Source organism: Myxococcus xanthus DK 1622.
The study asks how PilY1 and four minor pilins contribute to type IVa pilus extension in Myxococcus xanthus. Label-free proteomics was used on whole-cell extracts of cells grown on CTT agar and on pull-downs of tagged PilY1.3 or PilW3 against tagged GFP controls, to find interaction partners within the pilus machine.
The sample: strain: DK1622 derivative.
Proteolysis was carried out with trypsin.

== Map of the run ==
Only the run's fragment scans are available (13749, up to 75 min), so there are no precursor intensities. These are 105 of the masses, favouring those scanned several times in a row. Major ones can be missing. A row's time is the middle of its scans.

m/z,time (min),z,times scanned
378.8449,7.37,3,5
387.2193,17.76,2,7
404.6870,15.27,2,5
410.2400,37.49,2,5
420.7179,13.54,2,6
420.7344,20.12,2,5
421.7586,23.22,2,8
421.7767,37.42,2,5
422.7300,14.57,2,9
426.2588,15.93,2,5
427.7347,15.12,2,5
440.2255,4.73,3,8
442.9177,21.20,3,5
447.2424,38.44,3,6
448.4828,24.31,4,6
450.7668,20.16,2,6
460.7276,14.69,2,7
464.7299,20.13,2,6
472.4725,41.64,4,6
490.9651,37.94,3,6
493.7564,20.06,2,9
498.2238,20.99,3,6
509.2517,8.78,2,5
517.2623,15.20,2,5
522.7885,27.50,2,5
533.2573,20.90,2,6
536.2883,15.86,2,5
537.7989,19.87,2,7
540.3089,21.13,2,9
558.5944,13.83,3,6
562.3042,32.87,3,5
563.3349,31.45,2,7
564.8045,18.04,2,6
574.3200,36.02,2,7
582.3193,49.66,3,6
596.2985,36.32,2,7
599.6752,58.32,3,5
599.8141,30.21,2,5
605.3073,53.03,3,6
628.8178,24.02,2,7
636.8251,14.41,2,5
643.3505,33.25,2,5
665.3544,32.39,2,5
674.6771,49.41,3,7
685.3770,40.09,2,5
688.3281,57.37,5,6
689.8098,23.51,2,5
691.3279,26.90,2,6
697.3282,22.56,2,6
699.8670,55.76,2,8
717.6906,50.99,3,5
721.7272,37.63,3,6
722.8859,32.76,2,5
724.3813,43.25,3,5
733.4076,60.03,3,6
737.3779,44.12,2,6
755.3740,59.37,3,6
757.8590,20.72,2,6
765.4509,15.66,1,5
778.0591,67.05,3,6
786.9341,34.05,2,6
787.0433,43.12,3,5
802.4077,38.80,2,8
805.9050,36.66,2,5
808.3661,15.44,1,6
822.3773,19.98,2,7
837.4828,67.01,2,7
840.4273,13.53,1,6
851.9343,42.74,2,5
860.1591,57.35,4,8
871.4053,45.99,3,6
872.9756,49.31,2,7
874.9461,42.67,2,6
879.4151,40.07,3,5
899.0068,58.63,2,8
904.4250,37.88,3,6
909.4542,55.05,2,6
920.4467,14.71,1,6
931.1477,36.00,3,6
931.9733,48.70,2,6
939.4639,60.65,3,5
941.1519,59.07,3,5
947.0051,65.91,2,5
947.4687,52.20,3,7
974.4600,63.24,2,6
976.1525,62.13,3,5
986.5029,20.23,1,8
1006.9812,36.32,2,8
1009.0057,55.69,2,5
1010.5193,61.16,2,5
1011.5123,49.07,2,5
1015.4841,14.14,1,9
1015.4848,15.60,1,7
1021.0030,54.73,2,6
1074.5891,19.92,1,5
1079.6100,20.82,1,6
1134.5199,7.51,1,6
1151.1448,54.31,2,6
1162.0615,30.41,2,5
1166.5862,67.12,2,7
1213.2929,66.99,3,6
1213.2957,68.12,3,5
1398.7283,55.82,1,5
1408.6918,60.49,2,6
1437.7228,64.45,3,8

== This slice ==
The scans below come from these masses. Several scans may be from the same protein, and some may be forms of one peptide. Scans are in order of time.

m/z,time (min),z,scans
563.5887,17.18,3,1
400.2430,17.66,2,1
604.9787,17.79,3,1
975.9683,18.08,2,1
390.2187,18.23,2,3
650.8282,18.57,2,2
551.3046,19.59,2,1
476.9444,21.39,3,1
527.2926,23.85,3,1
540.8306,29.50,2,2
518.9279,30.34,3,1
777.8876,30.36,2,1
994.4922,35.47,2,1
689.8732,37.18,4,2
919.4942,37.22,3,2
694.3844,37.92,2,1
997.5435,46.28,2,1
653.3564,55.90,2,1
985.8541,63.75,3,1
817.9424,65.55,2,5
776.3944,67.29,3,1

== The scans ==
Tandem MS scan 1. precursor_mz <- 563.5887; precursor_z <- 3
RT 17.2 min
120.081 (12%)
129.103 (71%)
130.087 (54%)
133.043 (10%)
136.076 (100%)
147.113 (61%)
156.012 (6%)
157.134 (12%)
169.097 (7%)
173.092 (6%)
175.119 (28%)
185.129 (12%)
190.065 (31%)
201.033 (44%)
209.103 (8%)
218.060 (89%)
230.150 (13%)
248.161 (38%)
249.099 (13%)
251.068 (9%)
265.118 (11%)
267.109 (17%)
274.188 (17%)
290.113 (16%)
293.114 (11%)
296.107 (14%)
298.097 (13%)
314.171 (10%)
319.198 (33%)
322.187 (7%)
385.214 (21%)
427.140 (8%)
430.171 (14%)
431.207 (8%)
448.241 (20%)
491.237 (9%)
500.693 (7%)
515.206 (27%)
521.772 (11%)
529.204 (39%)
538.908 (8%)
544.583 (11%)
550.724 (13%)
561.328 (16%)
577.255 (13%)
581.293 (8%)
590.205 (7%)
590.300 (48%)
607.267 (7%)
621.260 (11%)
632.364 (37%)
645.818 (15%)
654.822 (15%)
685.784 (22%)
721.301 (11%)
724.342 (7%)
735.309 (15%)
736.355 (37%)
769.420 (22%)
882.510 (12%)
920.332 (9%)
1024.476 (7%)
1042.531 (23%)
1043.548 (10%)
Candidate: GC[Carbamidomethyl]YEHC[Carbamidomethyl]LHAIEATK
Match confidence: 99%
Peak labels: 147.113 [y1], 248.161 [y2], 319.198 [y3], 448.241 [y4], 561.328 [y5], 632.364 [y6], 769.420 [y7], 385.214 [y7²⁺], 882.510 [y8], 1042.531 [y9], 521.772 [y9²⁺], 590.300 [y10²⁺], 654.822 [y11²⁺], 736.355 [y12²⁺], 491.237 [y12³⁺], 544.583 [y13³⁺], 218.060 [b2], 920.332 [b7], 529.204 [b8²⁺], 621.260 [b10²⁺], 685.784 [b11²⁺], 721.301 [b12²⁺], 129.103 [y1-H2O], 130.087 [y1-NH3], 230.150 [y2-H2O], 581.293 [y10-H2O²⁺], 645.818 [y11-H2O²⁺], 190.065 [a2], 157.134 [internal AI-CO], 173.092 [internal AT], 185.129 [internal AI], 209.103 [internal HA], 249.099 [internal EH-H2O], 265.118 [internal YE-CO], 267.109 [internal EH], 293.114 [internal YE], 298.097 [internal HC[Carbamidomethyl]], 314.171 [internal AIE], 322.187 [internal LHA], 427.140 [internal EHC[Carbamidomethyl]], 430.171 [internal YEH], 590.205 [internal C[Carbamidomethyl]YEH], 133.043 [imm(C(cam))], 136.076 [imm(Y)]

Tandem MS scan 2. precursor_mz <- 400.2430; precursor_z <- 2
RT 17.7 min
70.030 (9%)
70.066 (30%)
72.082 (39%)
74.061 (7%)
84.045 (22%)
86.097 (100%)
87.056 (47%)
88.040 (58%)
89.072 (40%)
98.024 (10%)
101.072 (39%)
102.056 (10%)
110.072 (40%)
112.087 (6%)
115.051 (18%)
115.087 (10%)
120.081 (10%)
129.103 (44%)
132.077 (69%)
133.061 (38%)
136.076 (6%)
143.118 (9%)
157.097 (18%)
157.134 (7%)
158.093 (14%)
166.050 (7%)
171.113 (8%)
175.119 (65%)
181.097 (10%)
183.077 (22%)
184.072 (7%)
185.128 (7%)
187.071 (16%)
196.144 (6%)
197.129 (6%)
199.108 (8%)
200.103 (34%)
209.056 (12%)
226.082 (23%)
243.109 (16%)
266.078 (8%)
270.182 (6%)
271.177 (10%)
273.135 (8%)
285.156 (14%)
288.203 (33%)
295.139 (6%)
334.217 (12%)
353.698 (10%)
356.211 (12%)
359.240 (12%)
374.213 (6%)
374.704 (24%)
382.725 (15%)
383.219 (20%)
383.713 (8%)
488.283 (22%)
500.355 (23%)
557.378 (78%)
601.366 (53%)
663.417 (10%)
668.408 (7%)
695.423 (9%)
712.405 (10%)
Candidate: NQGVLLR
Match confidence: 95%
Peak labels: 175.119 [y1], 288.203 [y2], 500.355 [y4], 557.378 [y5], 243.109 [b2], 158.093 [y1-NH3], 271.177 [y2-NH3], 668.408 [y6-NH3], 226.082 [b2-NH3], 87.056 [a1], 270.182 [internal GVL], 285.156 [internal QGV], 72.082 [imm(V)], 84.045 [imm(Q-NH3)], 86.097 [imm(L/I)], 101.072 [imm(Q)], 112.087 [imm(R-NH3)]

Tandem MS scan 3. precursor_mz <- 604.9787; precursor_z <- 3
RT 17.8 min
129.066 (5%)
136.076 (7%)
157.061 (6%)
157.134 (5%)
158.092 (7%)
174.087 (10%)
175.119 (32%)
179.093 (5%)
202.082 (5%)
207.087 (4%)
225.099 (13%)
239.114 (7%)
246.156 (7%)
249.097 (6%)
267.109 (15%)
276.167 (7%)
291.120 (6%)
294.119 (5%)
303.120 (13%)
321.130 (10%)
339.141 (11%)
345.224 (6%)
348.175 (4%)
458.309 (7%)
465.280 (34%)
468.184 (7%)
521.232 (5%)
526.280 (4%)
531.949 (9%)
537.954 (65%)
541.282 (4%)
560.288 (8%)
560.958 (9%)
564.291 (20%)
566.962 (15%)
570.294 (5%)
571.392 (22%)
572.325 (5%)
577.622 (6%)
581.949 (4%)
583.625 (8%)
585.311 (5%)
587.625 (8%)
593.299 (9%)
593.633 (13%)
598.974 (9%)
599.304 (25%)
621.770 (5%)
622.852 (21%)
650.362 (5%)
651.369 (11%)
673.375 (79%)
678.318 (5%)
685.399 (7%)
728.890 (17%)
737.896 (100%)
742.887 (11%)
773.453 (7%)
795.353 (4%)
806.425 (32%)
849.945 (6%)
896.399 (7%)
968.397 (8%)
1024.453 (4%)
Candidate: NSHETTVDRSDILVAR
Match confidence: 99%
Peak labels: 175.119 [y1], 246.156 [y2], 345.224 [y3], 458.309 [y4], 571.392 [y5], 773.453 [y7], 465.280 [y8²⁺], 572.325 [y10²⁺], 622.852 [y11²⁺], 673.375 [y12²⁺], 737.896 [y13²⁺], 806.425 [y14²⁺], 537.954 [y14³⁺], 849.945 [y15²⁺], 566.962 [y15³⁺], 202.082 [b2], 339.141 [b3], 468.184 [b4], 621.770 [b11²⁺], 678.318 [b12²⁺], 158.092 [y1-NH3], 728.890 [y13-H2O²⁺], 321.130 [b3-H2O], 174.087 [a2], 598.974 [precursor-H2O³⁺], 599.304 [precursor-NH3³⁺], 207.087 [internal SH-H2O], 225.099 [internal SH], 239.114 [internal HE-CO], 249.097 [internal HE-H2O], 267.109 [internal HE]

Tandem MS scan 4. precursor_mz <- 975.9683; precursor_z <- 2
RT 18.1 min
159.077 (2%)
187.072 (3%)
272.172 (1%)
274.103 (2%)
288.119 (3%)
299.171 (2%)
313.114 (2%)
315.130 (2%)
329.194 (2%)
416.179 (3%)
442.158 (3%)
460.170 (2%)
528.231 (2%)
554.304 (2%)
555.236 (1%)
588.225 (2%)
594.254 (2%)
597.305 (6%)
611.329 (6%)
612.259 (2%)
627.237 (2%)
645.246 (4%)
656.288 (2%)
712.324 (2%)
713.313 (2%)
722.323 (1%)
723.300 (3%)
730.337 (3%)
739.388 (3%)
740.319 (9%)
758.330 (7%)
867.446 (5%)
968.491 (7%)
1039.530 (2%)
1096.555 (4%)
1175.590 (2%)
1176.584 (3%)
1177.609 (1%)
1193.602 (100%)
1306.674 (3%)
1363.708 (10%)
Candidate: GDTGEQGLPGATGAQGPQGPR
Match confidence: 99%
Peak labels: 272.172 [y2], 329.194 [y3], 554.304 [y5], 611.329 [y6], 739.388 [y7], 867.446 [y9], 968.491 [y10], 1039.530 [y11], 1096.555 [y12], 1193.602 [y13], 597.305 [y13²⁺], 1306.674 [y14], 1363.708 [y15], 274.103 [b3], 460.170 [b5], 588.225 [b6], 645.246 [b7], 758.330 [b8], 1175.590 [y13-H2O], 1176.584 [y13-NH3], 313.114 [b4-H2O], 442.158 [b5-H2O], 627.237 [b7-H2O], 740.319 [b8-H2O], 730.337 [a8], 159.077 [internal TG], 187.072 [internal GE], 288.119 [internal TGE], 299.171 [internal QGL], 315.130 [internal GEQ], 416.179 [internal TGEQ]

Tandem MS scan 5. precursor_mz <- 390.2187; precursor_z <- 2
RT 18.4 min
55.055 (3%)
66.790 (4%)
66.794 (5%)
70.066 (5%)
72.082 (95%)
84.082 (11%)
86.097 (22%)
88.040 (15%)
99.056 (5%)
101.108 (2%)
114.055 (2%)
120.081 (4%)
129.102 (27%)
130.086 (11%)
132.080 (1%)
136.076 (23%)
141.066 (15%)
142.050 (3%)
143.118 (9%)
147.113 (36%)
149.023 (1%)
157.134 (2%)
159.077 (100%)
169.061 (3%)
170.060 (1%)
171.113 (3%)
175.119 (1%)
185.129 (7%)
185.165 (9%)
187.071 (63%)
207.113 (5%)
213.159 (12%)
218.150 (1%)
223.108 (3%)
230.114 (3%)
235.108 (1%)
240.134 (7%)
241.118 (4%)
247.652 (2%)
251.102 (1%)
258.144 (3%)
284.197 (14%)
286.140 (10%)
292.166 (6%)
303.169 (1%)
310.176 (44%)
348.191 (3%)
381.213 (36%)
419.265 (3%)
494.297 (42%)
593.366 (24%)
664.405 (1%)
Candidate: DAVLAYK
Match confidence: 99%
Peak labels: 147.113 [y1], 310.176 [y2], 381.213 [y3], 494.297 [y4], 247.652 [y4²⁺], 593.366 [y5], 664.405 [y6], 187.071 [b2], 286.140 [b3], 129.102 [y1-H2O], 130.086 [y1-NH3], 292.166 [y2-H2O], 169.061 [b2-H2O], 88.040 [a1], 159.077 [a2], 258.144 [a3], 143.118 [internal AV-CO], 157.134 [internal LA-CO], 171.113 [internal AV], 185.129 [internal LA], 185.165 [internal VL-CO], 207.113 [internal AY-CO], 213.159 [internal VL], 235.108 [internal AY], 284.197 [internal AVL], 348.191 [internal LAY], 72.082 [imm(V)], 84.082 [imm(K-NH3)], 86.097 [imm(L/I)], 101.108 [imm(K)], 136.076 [imm(Y)]

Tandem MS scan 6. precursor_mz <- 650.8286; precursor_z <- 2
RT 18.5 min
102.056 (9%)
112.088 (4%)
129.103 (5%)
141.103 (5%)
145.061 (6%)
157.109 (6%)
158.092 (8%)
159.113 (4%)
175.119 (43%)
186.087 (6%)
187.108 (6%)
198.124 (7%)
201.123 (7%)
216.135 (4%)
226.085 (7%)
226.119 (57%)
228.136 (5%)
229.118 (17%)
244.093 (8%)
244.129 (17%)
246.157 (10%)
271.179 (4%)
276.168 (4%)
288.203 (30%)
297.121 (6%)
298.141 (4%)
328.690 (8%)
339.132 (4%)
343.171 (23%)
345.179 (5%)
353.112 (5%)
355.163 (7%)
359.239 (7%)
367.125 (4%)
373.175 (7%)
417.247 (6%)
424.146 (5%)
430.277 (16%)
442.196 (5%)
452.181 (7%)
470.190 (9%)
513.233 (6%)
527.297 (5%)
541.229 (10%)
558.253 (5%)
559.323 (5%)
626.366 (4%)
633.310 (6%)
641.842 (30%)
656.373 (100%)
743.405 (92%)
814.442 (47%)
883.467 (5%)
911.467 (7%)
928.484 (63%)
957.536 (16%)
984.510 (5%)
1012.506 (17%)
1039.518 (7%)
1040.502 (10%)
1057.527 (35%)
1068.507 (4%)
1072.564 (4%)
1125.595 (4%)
Candidate: GSVENASPEALAR
Match confidence: 99%
Peak labels: 175.119 [y1], 246.157 [y2], 359.239 [y3], 430.277 [y4], 559.323 [y5], 656.373 [y6], 328.690 [y6²⁺], 743.405 [y7], 814.442 [y8], 928.484 [y9], 1057.527 [y10], 145.061 [b2], 244.129 [b3], 373.175 [b4], 558.253 [b6], 157.109 [y1-H2O], 158.092 [y1-NH3], 1039.518 [y10-H2O], 1040.502 [y10-NH3], 226.119 [b3-H2O], 355.163 [b4-H2O], 470.190 [b5-NH3], 541.229 [b6-NH3], 216.135 [a3], 345.179 [a4], 159.113 [internal SV-CO], 186.087 [internal NA], 187.108 [internal SV], 201.123 [internal VE-CO], 229.118 [internal VE], 244.093 [internal EN], 298.141 [internal PEA], 102.056 [imm(E)], 112.088 [imm(R-NH3)]

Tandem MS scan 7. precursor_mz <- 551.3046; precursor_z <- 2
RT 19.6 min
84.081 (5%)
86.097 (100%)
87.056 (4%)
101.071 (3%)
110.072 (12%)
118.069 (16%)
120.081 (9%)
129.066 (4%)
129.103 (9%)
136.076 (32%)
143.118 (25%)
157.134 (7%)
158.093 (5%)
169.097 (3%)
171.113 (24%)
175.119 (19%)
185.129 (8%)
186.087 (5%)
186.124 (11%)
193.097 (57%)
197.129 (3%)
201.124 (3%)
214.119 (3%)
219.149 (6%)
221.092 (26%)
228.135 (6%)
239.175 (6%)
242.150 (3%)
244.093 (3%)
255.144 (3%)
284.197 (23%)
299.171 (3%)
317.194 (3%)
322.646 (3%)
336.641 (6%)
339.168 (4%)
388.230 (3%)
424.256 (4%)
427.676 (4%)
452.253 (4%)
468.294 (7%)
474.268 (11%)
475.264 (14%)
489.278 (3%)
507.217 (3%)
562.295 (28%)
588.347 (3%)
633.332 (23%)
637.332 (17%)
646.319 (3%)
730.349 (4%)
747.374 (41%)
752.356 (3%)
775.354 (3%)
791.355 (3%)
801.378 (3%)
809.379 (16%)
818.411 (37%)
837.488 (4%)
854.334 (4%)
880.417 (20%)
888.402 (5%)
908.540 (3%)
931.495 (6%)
Candidate: GLLANASSAAAR
Match confidence: 99%
Peak labels: 175.119 [y1], 317.194 [y3], 388.230 [y4], 475.264 [y5], 562.295 [y6], 633.332 [y7], 747.374 [y8], 818.411 [y9], 931.495 [y10], 171.113 [b2], 284.197 [b3], 158.093 [y1-NH3], 730.349 [y8-NH3], 801.378 [y9-NH3], 452.253 [b5-NH3], 143.118 [a2], 157.134 [internal LA-CO], 185.129 [internal LA], 186.087 [internal AN], 214.119 [internal AAA], 299.171 [internal LAN], 86.097 [imm(L/I)], 87.056 [imm(N)]

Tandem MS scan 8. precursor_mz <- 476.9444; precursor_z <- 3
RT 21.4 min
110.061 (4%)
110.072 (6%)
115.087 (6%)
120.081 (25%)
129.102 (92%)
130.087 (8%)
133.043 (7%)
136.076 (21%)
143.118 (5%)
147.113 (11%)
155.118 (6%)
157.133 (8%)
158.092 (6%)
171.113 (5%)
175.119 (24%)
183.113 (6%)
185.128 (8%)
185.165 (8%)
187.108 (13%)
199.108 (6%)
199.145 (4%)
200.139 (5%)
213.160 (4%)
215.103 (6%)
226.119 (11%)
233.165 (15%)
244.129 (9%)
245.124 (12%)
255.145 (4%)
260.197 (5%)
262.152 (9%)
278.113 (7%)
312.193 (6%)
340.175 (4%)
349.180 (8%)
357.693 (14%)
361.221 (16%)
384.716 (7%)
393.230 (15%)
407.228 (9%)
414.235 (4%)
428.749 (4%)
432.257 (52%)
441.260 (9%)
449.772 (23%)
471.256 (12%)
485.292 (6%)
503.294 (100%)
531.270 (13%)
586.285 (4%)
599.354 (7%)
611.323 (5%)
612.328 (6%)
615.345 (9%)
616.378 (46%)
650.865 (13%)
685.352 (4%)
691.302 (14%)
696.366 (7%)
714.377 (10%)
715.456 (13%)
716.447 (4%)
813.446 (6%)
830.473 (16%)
Candidate: KAGVDKDVLAAVSR
Match confidence: 99%
Peak labels: 175.119 [y1], 262.152 [y2], 361.221 [y3], 432.257 [y4], 503.294 [y5], 616.378 [y6], 830.473 [y8], 615.345 [y12²⁺], 650.865 [y13²⁺], 200.139 [b2], 471.256 [b5], 599.354 [b6], 714.377 [b7], 357.693 [b7²⁺], 813.446 [b8], 407.228 [b8²⁺], 158.092 [y1-NH3], 245.124 [y2-NH3], 183.113 [b2-NH3], 120.081 [b3-H2O²⁺], 696.366 [b7-H2O], 349.180 [b7-NH3²⁺], 143.118 [internal AV-CO], 157.133 [internal LA-CO], 171.113 [internal AV], 185.128 [internal LA], 185.165 [internal VL-CO], 187.108 [internal VS], 213.160 [internal VL], 215.103 [internal VD], 244.129 [internal DK]

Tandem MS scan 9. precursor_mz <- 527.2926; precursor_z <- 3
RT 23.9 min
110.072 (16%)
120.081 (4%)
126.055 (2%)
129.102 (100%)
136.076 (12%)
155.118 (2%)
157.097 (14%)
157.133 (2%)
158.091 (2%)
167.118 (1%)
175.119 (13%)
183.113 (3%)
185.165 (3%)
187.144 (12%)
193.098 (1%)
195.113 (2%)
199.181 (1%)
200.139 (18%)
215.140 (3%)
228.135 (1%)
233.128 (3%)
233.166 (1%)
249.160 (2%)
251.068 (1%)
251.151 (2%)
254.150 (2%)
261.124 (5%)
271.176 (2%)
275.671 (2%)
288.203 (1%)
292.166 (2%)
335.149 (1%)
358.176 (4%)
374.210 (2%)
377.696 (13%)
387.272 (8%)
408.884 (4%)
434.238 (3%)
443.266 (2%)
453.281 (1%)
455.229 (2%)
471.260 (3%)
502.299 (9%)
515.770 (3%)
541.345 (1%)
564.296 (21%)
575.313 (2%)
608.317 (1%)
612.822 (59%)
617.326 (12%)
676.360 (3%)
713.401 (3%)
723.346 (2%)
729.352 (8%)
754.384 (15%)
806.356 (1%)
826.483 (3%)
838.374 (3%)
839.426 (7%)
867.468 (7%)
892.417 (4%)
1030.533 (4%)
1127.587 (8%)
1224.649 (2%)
Candidate: GVAKPPYLHDDVIR
Match confidence: 99%
Peak labels: 175.119 [y1], 288.203 [y2], 387.272 [y3], 502.299 [y4], 617.326 [y5], 754.384 [y6], 377.696 [y6²⁺], 867.468 [y7], 434.238 [y7²⁺], 1030.533 [y8], 515.770 [y8²⁺], 1127.587 [y9], 564.296 [y9²⁺], 1224.649 [y10], 612.822 [y10²⁺], 157.097 [b2], 228.135 [b3], 453.281 [b5], 275.671 [b6²⁺], 713.401 [b7], 826.483 [b8], 158.091 [y1-NH3], 271.176 [y2-NH3], 129.102 [a2], 200.139 [a3], 167.118 [internal PP-CO], 195.113 [internal PP], 233.128 [internal PY-CO], 251.151 [internal LH], 261.124 [internal PY], 358.176 [internal PPY], 374.210 [internal PYL], 471.260 [internal PPYL], 608.317 [internal PPYLH], 723.346 [internal PPYLHD], 110.072 [imm(H)], 136.076 [imm(Y)]

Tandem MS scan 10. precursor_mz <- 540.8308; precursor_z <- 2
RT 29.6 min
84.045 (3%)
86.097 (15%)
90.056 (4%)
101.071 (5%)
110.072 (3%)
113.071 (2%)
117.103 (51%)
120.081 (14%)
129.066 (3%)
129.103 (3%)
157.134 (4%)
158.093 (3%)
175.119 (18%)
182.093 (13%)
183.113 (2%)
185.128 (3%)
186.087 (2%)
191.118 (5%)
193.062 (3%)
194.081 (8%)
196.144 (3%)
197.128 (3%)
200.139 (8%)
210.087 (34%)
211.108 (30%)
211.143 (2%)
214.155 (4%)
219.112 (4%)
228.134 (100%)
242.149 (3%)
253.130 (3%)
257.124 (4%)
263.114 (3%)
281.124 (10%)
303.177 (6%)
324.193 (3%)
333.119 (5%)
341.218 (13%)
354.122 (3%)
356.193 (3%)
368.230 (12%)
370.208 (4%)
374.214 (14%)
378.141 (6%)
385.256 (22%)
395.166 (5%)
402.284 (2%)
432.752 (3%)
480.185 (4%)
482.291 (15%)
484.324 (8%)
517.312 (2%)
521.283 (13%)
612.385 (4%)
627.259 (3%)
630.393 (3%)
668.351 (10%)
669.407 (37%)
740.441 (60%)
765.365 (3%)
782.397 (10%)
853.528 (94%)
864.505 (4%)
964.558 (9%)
Candidate: VQLAGQVPLR
Match confidence: 99%
Peak labels: 175.119 [y1], 385.256 [y3], 484.324 [y4], 612.385 [y5], 669.407 [y6], 740.441 [y7], 853.528 [y8], 228.134 [b2], 341.218 [b3], 158.093 [y1-NH3], 368.230 [y3-NH3], 964.558 [y9-NH3], 211.108 [b2-NH3], 324.193 [b3-NH3], 200.139 [a2], 129.066 [internal AG], 157.134 [internal LA-CO], 185.128 [internal LA], 186.087 [internal GQ], 197.128 [internal VP], 211.143 [internal PL], 214.155 [internal QL-CO], 242.149 [internal QL], 257.124 [internal AGQ], 356.193 [internal AGQV], 370.208 [internal QLAG], 84.045 [imm(Q-NH3)], 86.097 [imm(L/I)], 101.071 [imm(Q)]

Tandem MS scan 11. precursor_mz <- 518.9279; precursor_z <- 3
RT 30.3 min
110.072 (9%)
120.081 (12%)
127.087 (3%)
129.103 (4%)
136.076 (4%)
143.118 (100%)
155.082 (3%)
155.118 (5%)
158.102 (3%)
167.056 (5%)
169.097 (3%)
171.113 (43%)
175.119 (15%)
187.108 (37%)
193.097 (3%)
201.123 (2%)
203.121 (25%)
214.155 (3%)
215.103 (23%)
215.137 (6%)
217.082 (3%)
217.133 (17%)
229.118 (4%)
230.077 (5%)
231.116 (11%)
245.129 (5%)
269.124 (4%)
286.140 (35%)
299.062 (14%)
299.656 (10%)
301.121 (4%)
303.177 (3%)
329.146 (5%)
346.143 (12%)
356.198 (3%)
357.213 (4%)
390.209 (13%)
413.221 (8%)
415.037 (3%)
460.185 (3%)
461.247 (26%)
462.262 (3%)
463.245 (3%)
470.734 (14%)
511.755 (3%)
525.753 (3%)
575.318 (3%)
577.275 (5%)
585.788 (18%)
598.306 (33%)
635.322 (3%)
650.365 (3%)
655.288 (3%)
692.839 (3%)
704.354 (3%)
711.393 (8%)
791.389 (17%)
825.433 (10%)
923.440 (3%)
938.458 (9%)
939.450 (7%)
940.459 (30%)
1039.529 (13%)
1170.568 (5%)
Candidate: GLDVMVDNLHASQR
Match confidence: 99%
Peak labels: 175.119 [y1], 303.177 [y2], 390.209 [y3], 461.247 [y4], 598.306 [y5], 299.656 [y5²⁺], 711.393 [y6], 356.198 [y6²⁺], 825.433 [y7], 413.221 [y7²⁺], 940.459 [y8], 470.734 [y8²⁺], 1039.529 [y9], 1170.568 [y10], 585.788 [y10²⁺], 635.322 [y11²⁺], 692.839 [y12²⁺], 171.113 [b2], 286.140 [b3], 923.440 [y8-NH3], 511.755 [y9-NH3²⁺], 577.275 [y10-NH3²⁺], 143.118 [a2], 187.108 [internal DV-CO], 201.123 [internal LD-CO], 203.121 [internal VM-CO], 215.103 [internal DV], 229.118 [internal LD], 230.077 [internal DN], 231.116 [internal VM], 329.146 [internal VDN], 346.143 [internal DVM], 460.185 [internal MVDN], 110.072 [imm(H)]

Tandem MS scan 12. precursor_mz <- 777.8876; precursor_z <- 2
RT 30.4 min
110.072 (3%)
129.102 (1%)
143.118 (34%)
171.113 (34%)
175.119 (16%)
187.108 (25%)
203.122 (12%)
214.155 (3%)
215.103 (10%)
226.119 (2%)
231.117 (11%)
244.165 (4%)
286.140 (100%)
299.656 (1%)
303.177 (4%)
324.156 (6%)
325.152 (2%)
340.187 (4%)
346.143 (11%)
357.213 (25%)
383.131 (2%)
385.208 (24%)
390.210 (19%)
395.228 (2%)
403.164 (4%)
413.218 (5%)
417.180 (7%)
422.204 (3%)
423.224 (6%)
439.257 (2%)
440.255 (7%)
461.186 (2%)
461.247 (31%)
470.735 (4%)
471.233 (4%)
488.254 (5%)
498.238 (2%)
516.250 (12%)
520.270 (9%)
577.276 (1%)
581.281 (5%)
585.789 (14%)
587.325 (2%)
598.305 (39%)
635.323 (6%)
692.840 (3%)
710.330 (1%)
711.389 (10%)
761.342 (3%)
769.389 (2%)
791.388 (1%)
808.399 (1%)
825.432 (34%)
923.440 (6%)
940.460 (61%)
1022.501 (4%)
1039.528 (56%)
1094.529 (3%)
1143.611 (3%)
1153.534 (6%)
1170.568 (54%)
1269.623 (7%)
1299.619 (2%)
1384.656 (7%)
The same neutral mass as scan 11, at another charge and at about the same time. Recurring here: scan 11's y7²⁺, y8, y8²⁺, y9, y10, y10²⁺, y11²⁺ and y12²⁺.
Candidate: GLDVMVDNLHASQR
Match confidence: 99%
Peak labels: 175.119 [y1], 303.177 [y2], 390.210 [y3], 461.247 [y4], 598.305 [y5], 711.389 [y6], 825.432 [y7], 413.218 [y7²⁺], 940.460 [y8], 470.735 [y8²⁺], 1039.528 [y9], 520.270 [y9²⁺], 1170.568 [y10], 585.789 [y10²⁺], 635.323 [y11²⁺], 1384.656 [y12], 692.840 [y12²⁺], 171.113 [b2], 286.140 [b3], 385.208 [b4], 516.250 [b5], 1094.529 [b10], 581.281 [y5-NH3], 808.399 [y7-NH3], 923.440 [y8-NH3], 1022.501 [y9-NH3], 1153.534 [y10-NH3], 577.276 [y10-NH3²⁺], 498.238 [b5-H2O], 143.118 [a2], 357.213 [a4], 488.254 [a5], 187.108 [internal DV-CO], 203.122 [internal VM-CO], 215.103 [internal DV], 231.117 [internal VM], 346.143 [internal DVM], 110.072 [imm(H)], 471.233 [y8²⁺ M+1]

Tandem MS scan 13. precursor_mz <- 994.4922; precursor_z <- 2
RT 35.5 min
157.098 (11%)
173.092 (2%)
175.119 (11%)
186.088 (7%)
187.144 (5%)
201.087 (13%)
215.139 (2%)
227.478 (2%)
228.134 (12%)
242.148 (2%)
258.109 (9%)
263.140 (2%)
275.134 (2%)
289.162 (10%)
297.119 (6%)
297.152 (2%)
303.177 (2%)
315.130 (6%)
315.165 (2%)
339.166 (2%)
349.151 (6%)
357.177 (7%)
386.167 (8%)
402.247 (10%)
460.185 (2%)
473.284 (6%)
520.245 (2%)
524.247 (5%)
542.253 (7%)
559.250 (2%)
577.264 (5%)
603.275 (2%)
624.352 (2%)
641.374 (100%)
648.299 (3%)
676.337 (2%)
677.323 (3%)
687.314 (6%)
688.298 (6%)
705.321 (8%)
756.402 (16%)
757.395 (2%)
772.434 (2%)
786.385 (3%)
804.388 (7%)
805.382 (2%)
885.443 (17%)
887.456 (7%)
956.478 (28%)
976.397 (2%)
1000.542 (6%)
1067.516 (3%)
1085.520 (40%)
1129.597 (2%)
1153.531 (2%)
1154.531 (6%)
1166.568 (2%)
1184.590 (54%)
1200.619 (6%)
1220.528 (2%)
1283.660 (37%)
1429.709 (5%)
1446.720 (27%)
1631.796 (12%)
Candidate: GVAEGQYVVEAEDPAALNR
Match confidence: 99%
Peak labels: 175.119 [y1], 289.162 [y2], 402.247 [y3], 473.284 [y4], 641.374 [y6], 756.402 [y7], 885.443 [y8], 956.478 [y9], 1085.520 [y10], 1184.590 [y11], 1283.660 [y12], 1446.720 [y13], 1631.796 [y15], 157.098 [b2], 228.134 [b3], 357.177 [b4], 542.253 [b6], 705.321 [b7], 804.388 [b8], 624.352 [y6-NH3], 1067.516 [y10-H2O], 339.166 [b4-H2O], 524.247 [b6-H2O], 687.314 [b7-H2O], 688.298 [b7-NH3], 786.385 [b8-H2O], 677.323 [a7], 173.092 [internal AE-CO], 186.088 [internal GQ], 201.087 [internal AE], 258.109 [internal AEG], 263.140 [internal YV], 297.119 [internal EGQ-H2O], 315.130 [internal EGQ], 349.151 [internal GQY], 386.167 [internal AEGQ]

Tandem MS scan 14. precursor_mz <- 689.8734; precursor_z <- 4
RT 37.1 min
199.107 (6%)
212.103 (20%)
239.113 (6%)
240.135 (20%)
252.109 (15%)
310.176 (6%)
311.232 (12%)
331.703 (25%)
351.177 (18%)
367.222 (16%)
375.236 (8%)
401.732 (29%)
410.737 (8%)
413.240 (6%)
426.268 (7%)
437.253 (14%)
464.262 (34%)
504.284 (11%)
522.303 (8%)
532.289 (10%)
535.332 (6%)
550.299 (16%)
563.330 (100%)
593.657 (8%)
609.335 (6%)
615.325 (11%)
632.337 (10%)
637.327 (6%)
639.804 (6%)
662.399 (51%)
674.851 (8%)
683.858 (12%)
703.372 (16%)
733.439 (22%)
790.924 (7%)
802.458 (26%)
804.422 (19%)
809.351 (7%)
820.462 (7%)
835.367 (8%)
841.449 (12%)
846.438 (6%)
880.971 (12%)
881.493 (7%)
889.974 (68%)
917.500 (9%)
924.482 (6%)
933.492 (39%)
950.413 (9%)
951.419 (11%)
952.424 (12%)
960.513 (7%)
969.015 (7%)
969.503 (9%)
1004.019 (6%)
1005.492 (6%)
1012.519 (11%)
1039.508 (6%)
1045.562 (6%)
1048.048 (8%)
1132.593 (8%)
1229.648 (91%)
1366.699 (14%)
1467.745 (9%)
Candidate: HNVLVVASASPTLTHPSQLTAQELSR
Match confidence: 99%
Peak labels: 375.236 [y3], 504.284 [y4], 632.337 [y5], 703.372 [y6], 804.422 [y7], 917.500 [y8], 1045.562 [y9], 1132.593 [y10], 1229.648 [y11], 615.325 [y11²⁺], 1366.699 [y12], 683.858 [y12²⁺], 1467.745 [y13], 790.924 [y14²⁺], 841.449 [y15²⁺], 889.974 [y16²⁺], 593.657 [y16³⁺], 933.492 [y17²⁺], 969.015 [y18²⁺], 1012.519 [y19²⁺], 1048.048 [y20²⁺], 252.109 [b2], 351.177 [b3], 464.262 [b4], 563.330 [b5], 662.399 [b6], 331.703 [b6²⁺], 733.439 [b7], 367.222 [b7²⁺], 820.462 [b8], 410.737 [b8²⁺], 674.851 [y12-H2O²⁺], 880.971 [y16-H2O²⁺], 924.482 [y17-H2O²⁺], 1004.019 [y19-NH3²⁺], 802.458 [b8-H2O], 401.732 [b8-H2O²⁺], 437.253 [b9-H2O²⁺], 535.332 [a5], 199.107 [internal PT], 239.113 [internal TH], 413.240 [internal PTLT], 550.299 [internal PTLTH]

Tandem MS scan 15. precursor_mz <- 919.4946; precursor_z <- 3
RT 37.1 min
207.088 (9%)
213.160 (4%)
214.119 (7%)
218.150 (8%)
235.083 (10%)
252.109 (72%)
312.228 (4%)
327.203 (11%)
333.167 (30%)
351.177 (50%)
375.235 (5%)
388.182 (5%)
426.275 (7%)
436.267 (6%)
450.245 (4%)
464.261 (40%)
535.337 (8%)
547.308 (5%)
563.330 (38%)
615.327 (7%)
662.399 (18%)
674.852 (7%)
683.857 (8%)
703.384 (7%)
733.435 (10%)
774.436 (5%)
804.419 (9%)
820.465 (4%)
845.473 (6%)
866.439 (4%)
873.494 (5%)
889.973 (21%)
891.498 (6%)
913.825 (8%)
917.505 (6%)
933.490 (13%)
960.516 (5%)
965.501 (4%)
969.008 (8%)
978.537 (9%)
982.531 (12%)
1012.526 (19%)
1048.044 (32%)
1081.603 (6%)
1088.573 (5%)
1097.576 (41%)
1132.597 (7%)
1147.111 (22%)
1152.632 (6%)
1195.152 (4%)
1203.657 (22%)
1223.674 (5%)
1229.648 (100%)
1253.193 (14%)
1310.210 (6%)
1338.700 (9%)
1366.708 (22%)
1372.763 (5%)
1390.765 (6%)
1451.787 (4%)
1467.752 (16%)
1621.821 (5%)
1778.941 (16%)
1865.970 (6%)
Same neutral mass as scan 14, at another charge and at about the same time. Recurring here: that scan's y12, y12²⁺, y13, y16²⁺, y17²⁺, y18²⁺, y19²⁺ and y20²⁺.
Candidate: HNVLVVASASPTLTHPSQLTAQELSR
Match confidence: 99%
Peak labels: 375.235 [y3], 804.419 [y7], 917.505 [y8], 1132.597 [y10], 1229.648 [y11], 615.327 [y11²⁺], 1366.708 [y12], 683.857 [y12²⁺], 1467.752 [y13], 1778.941 [y16], 889.973 [y16²⁺], 1865.970 [y17], 933.490 [y17²⁺], 969.008 [y18²⁺], 1012.526 [y19²⁺], 1048.044 [y20²⁺], 1097.576 [y21²⁺], 1147.111 [y22²⁺], 1203.657 [y23²⁺], 1253.193 [y24²⁺], 1310.210 [y25²⁺], 252.109 [b2], 351.177 [b3], 464.261 [b4], 563.330 [b5], 662.399 [b6], 733.435 [b7], 820.465 [b8], 891.498 [b9], 978.537 [b10], 1390.765 [b14], 674.852 [y12-H2O²⁺], 1088.573 [y21-H2O²⁺], 235.083 [b2-NH3], 333.167 [b3-H2O], 873.494 [b9-H2O], 1372.763 [b14-H2O], 436.267 [a4], 535.337 [a5], 913.825 [precursor-NH3³⁺], 213.160 [internal VL], 214.119 [internal NV], 312.228 [internal VLV], 327.203 [internal NVL]

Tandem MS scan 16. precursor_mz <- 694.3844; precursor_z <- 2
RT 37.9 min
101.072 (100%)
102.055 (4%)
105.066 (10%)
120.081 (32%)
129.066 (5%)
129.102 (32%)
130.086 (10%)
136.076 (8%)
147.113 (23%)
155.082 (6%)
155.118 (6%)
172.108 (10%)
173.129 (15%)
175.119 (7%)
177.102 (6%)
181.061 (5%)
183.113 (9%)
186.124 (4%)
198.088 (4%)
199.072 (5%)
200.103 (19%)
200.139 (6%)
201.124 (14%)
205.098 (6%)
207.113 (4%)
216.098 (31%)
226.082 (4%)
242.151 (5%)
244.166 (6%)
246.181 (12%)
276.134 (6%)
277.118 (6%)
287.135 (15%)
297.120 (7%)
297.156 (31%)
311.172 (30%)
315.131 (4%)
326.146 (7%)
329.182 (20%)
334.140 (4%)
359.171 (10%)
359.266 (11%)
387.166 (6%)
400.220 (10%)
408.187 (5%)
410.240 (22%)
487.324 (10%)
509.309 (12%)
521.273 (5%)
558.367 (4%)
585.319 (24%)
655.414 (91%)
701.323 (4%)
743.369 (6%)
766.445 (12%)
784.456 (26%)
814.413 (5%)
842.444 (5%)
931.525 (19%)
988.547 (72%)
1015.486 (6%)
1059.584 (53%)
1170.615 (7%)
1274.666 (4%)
Candidate: LSQAGFEPAQLVK
Match confidence: 50%
Lower-ranked matches: LSQAGFEPAQIVK [50%]
Peak labels, taking the likeliest candidate: 147.113 [y1], 246.181 [y2], 359.266 [y3], 487.324 [y4], 558.367 [y5], 655.414 [y6], 784.456 [y7], 931.525 [y8], 988.547 [y9], 1059.584 [y10], 1274.666 [y12], 201.124 [b2], 329.182 [b3], 400.220 [b4], 129.102 [y1-H2O], 130.086 [y1-NH3], 766.445 [y7-H2O], 1170.615 [y11-NH3], 585.319 [y11-H2O²⁺], 183.113 [b2-H2O], 311.172 [b3-H2O], 173.129 [a2], 129.066 [internal AG], 172.108 [internal QA-CO], 177.102 [internal GF-CO], 198.088 [internal SQ-H2O], 200.103 [internal QA], 205.098 [internal GF], 216.098 [internal SQ], 242.151 [internal QL], 276.134 [internal AGF], 277.118 [internal FE], 287.135 [internal SQA], 297.156 [internal PAQ], 334.140 [internal GFE], 410.240 [internal PAQL], 509.309 [internal PAQLV], 101.072 [imm(Q)], 102.055 [imm(E)], 120.081 [imm(F)]

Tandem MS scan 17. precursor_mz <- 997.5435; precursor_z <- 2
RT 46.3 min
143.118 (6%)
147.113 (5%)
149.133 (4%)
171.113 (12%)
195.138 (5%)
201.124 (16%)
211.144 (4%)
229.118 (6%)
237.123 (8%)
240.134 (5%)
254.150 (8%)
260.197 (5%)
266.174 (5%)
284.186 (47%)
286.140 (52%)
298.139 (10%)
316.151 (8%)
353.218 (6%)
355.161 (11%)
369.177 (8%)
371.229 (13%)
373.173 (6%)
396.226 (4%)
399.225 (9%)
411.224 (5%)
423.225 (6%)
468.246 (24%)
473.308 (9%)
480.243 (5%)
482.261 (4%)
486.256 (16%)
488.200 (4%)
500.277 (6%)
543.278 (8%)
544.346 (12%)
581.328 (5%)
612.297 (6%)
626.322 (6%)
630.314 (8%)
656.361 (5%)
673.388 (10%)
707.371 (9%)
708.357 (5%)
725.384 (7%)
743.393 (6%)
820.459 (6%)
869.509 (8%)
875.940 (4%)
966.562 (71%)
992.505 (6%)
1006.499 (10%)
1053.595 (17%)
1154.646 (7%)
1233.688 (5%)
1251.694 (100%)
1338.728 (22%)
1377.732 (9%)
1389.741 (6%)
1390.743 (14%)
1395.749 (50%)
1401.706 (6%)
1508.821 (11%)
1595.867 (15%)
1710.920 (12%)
Candidate: AVDISLGSPTSPPVEAGGVLK
Match confidence: 99%
Peak labels: 147.113 [y1], 260.197 [y2], 473.308 [y5], 544.346 [y6], 673.388 [y7], 869.509 [y9], 966.562 [y10], 1053.595 [y11], 1154.646 [y12], 1251.694 [y13], 1338.728 [y14], 1395.749 [y15], 1508.821 [y16], 1595.867 [y17], 171.113 [b2], 286.140 [b3], 399.225 [b4], 486.256 [b5], 656.361 [b7], 743.393 [b8], 1233.688 [y13-H2O], 1377.732 [y15-H2O], 468.246 [b5-H2O], 581.328 [b6-H2O], 725.384 [b8-H2O], 143.118 [a2], 371.229 [a4], 201.124 [internal IS], 229.118 [internal DI], 298.139 [internal DIS-H2O], 316.151 [internal DIS], 373.173 [internal SPTS], 423.225 [internal PPVE], 480.243 [internal PTSPP]

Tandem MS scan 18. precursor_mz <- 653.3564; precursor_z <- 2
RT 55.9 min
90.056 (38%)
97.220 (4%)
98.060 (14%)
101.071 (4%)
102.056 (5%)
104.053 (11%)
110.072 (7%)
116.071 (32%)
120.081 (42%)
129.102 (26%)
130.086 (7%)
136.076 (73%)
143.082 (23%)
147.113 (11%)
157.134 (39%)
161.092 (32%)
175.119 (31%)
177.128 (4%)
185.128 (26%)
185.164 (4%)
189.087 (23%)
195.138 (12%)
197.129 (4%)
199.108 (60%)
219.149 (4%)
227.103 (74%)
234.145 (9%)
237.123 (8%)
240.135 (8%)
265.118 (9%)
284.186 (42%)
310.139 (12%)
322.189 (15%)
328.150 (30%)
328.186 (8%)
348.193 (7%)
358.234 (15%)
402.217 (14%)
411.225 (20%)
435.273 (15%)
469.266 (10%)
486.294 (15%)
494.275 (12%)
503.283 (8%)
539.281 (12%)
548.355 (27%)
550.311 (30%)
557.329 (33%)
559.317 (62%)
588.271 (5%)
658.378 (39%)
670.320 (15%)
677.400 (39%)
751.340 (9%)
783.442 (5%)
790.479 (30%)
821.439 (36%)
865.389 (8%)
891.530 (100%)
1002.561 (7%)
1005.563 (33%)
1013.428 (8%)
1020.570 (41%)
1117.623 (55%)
Candidate: STPETLELLFR
Match confidence: 99%
Peak labels: 175.119 [y1], 322.189 [y2], 435.273 [y3], 548.355 [y4], 677.400 [y5], 790.479 [y6], 891.530 [y7], 1020.570 [y8], 1117.623 [y9], 559.317 [y9²⁺], 189.087 [b2], 1002.561 [y8-H2O], 550.311 [y9-H2O²⁺], 161.092 [a2], 310.139 [internal TPE-H2O], 328.150 [internal TPE], 503.283 [internal ELLF], 102.056 [imm(E)], 120.081 [imm(F)]

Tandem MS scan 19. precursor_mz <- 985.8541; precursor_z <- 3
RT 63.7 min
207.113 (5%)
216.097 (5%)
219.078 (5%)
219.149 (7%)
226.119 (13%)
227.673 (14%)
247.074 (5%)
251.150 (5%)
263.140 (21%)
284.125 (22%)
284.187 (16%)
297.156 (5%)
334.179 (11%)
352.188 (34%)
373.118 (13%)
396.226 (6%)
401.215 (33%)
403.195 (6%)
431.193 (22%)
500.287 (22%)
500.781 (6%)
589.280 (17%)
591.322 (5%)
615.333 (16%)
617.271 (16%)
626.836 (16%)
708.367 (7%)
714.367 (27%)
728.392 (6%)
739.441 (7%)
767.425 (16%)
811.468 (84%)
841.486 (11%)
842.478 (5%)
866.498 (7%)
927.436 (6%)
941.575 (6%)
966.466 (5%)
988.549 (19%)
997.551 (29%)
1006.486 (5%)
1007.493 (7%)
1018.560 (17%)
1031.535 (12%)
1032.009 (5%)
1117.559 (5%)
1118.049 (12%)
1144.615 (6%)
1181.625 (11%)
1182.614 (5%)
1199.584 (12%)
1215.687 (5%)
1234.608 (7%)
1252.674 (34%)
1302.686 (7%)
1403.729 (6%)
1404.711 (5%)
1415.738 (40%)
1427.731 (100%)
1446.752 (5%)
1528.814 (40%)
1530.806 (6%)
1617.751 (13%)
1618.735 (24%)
Candidate: IHAPLGGTITGYAYIPGEFWPVNPASVK
Match confidence: 90%
Peak labels: 811.468 [y8], 997.551 [y9], 1144.615 [y10], 1427.731 [y13], 714.367 [y13²⁺], 251.150 [b2], 1018.560 [b11], 1181.625 [b12], 591.322 [b12²⁺], 1252.674 [b13], 626.836 [b13²⁺], 1415.738 [b14], 708.367 [b14²⁺], 1528.814 [b15], 842.478 [b9-H2O], 500.781 [b11-H2O²⁺], 216.097 [internal GGT], 284.125 [internal PGE], 431.193 [internal PGEF], 617.271 [internal PGEFW]

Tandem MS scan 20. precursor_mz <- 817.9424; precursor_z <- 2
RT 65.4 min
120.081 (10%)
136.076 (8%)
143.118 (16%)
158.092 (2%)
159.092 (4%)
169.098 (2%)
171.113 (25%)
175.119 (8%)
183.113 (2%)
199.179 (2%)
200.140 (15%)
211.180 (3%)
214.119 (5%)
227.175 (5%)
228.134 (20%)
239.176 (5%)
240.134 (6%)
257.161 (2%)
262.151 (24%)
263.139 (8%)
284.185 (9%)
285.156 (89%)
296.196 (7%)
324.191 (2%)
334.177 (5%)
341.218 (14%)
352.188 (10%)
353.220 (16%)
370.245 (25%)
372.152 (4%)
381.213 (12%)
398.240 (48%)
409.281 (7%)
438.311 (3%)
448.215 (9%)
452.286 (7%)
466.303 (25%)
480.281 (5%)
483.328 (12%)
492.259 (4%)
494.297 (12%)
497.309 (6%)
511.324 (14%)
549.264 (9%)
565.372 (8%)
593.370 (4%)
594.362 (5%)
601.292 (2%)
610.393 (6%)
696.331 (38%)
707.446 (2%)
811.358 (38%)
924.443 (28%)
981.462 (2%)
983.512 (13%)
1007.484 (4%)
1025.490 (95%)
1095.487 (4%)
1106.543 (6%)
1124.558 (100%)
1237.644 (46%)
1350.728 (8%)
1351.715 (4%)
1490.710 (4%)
Candidate: GLNLLVTLDFTGESR
Match confidence: 99%
Peak labels: 175.119 [y1], 262.151 [y2], 448.215 [y4], 549.264 [y5], 696.331 [y6], 811.358 [y7], 924.443 [y8], 1025.490 [y9], 1124.558 [y10], 1237.644 [y11], 1350.728 [y12], 171.113 [b2], 285.156 [b3], 398.240 [b4], 511.324 [b5], 610.393 [b6], 158.092 [y1-NH3], 1007.484 [y9-H2O], 1106.543 [y10-H2O], 381.213 [b4-NH3], 494.297 [b5-NH3], 593.370 [b6-NH3], 143.118 [a2], 257.161 [a3], 370.245 [a4], 483.328 [a5], 199.179 [internal LL-CO], 200.140 [internal LN-CO], 227.175 [internal LL], 228.134 [internal LN], 341.218 [internal LNL], 120.081 [imm(F)]

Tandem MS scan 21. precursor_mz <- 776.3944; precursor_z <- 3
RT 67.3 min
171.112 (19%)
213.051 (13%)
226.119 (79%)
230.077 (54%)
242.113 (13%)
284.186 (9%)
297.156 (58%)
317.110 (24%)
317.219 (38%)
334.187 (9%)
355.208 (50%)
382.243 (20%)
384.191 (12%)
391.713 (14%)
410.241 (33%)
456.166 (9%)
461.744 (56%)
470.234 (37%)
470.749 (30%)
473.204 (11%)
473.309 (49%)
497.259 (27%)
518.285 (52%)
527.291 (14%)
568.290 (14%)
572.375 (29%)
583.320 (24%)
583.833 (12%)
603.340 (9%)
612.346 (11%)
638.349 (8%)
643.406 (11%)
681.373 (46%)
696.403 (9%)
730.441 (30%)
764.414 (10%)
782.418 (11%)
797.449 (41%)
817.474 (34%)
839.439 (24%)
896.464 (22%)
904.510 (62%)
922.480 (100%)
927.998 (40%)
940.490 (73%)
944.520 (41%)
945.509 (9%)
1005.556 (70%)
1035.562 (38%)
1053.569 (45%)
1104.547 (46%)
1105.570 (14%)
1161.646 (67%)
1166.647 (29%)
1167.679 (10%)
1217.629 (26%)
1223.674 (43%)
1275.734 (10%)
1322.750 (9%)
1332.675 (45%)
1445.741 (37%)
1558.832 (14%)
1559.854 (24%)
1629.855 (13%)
Candidate: GVNDSPQALLDLC[Carbamidomethyl]FTLLDHAK
Match confidence: 99%
Peak labels: 355.208 [y3], 470.234 [y4], 583.320 [y5], 696.403 [y6], 797.449 [y7], 944.520 [y8], 1104.547 [y9], 1217.629 [y10], 1332.675 [y11], 1445.741 [y12], 1558.832 [y13], 1629.855 [y14], 927.998 [y16²⁺], 473.204 [b5], 456.166 [b5-NH3], 297.156 [internal PQA], 317.110 [internal NDS], 410.241 [internal PQAL], 638.349 [internal PQALLD]

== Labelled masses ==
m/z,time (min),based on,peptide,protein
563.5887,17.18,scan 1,GC[Carbamidomethyl]YEHC[Carbamidomethyl]LHAIEATK,Uncharacterized protein (Q1DD66)
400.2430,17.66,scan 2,NQGVLLR,"L-lysine 2,3-aminomutase (Q1D3A8)"
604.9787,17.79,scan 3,NSHETTVDRSDILVAR,Uncharacterized protein (Q1D0K0)
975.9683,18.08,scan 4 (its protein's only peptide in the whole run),GDTGEQGLPGATGAQGPQGPR,Collagen triple helix repeat protein (Q1D1M7) (rests on one peptide)
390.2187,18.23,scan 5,DAVLAYK,Uncharacterized protein (Q1D0K0)
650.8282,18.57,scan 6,GSVENASPEALAR,Uncharacterized protein (Q1DD66)
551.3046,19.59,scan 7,GLLANASSAAAR,Mce family protein (Q1DFP1)
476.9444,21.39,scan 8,KAGVDKDVLAAVSR,Uncharacterized protein (Q1D0K0)
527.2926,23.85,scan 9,GVAKPPYLHDDVIR,Uncharacterized protein (Q1DD66)
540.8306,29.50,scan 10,VQLAGQVPLR,Uncharacterized protein (Q1D0K0)
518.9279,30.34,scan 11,GLDVMVDNLHASQR,Uncharacterized protein (Q1DD66)
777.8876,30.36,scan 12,GLDVMVDNLHASQR,Uncharacterized protein (Q1DD66)
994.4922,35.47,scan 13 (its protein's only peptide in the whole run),GVAEGQYVVEAEDPAALNR,"ABC transporter, ATP-binding protein (Q1D4Z3) (rests on one peptide)"
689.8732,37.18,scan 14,HNVLVVASASPTLTHPSQLTAQELSR,Uncharacterized protein (Q1D0K0)
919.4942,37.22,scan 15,HNVLVVASASPTLTHPSQLTAQELSR,Uncharacterized protein (Q1D0K0)
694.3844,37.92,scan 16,LSQAGFEPAQLVK (I or L uncertain),Uncharacterized protein (Q1D0K0)
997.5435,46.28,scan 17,AVDISLGSPTSPPVEAGGVLK,Mce family protein (Q1DFP1)
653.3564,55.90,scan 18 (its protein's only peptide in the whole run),STPETLELLFR,2-isopropylmalate synthase (Q1DCT2) (rests on one peptide)
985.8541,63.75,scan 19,IHAPLGGTITGYAYIPGEFWPVNPASVK,psd
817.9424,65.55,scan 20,GLNLLVTLDFTGESR,Uncharacterized protein (Q1D0K0)
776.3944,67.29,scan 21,GVNDSPQALLDLC[Carbamidomethyl]FTLLDHAK,"L-lysine 2,3-aminomutase (Q1D3A8)"

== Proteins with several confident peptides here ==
- Scans 1, 6, 9, 11 and 12: 4 peptides of Uncharacterized protein (MXAN_1147, Q1DD66). These scans cover residues 132-145, 174-187, 242-254 and 277-290 of its 525 residues.
- Scans 2 and 21: 2 peptides of L-lysine 2,3-aminomutase (MXAN_4699, Q1D3A8). These scans cover residues 314-341 of its 456 residues.
- Scans 3, 5, 8, 10, 14, 15, 16 and 20: 7 peptides of Uncharacterized protein (MXAN_5685, Q1D0K0). These scans cover residues 71-83, 104-117, 125-139, 171-186, 191-200, 205-230 and 256-262 of its 275 residues.
- Scans 7 and 17: 2 peptides of Mce family protein (MXAN_0251, Q1DFP1). These scans cover residues 120-140 and 220-231 of its 402 residues.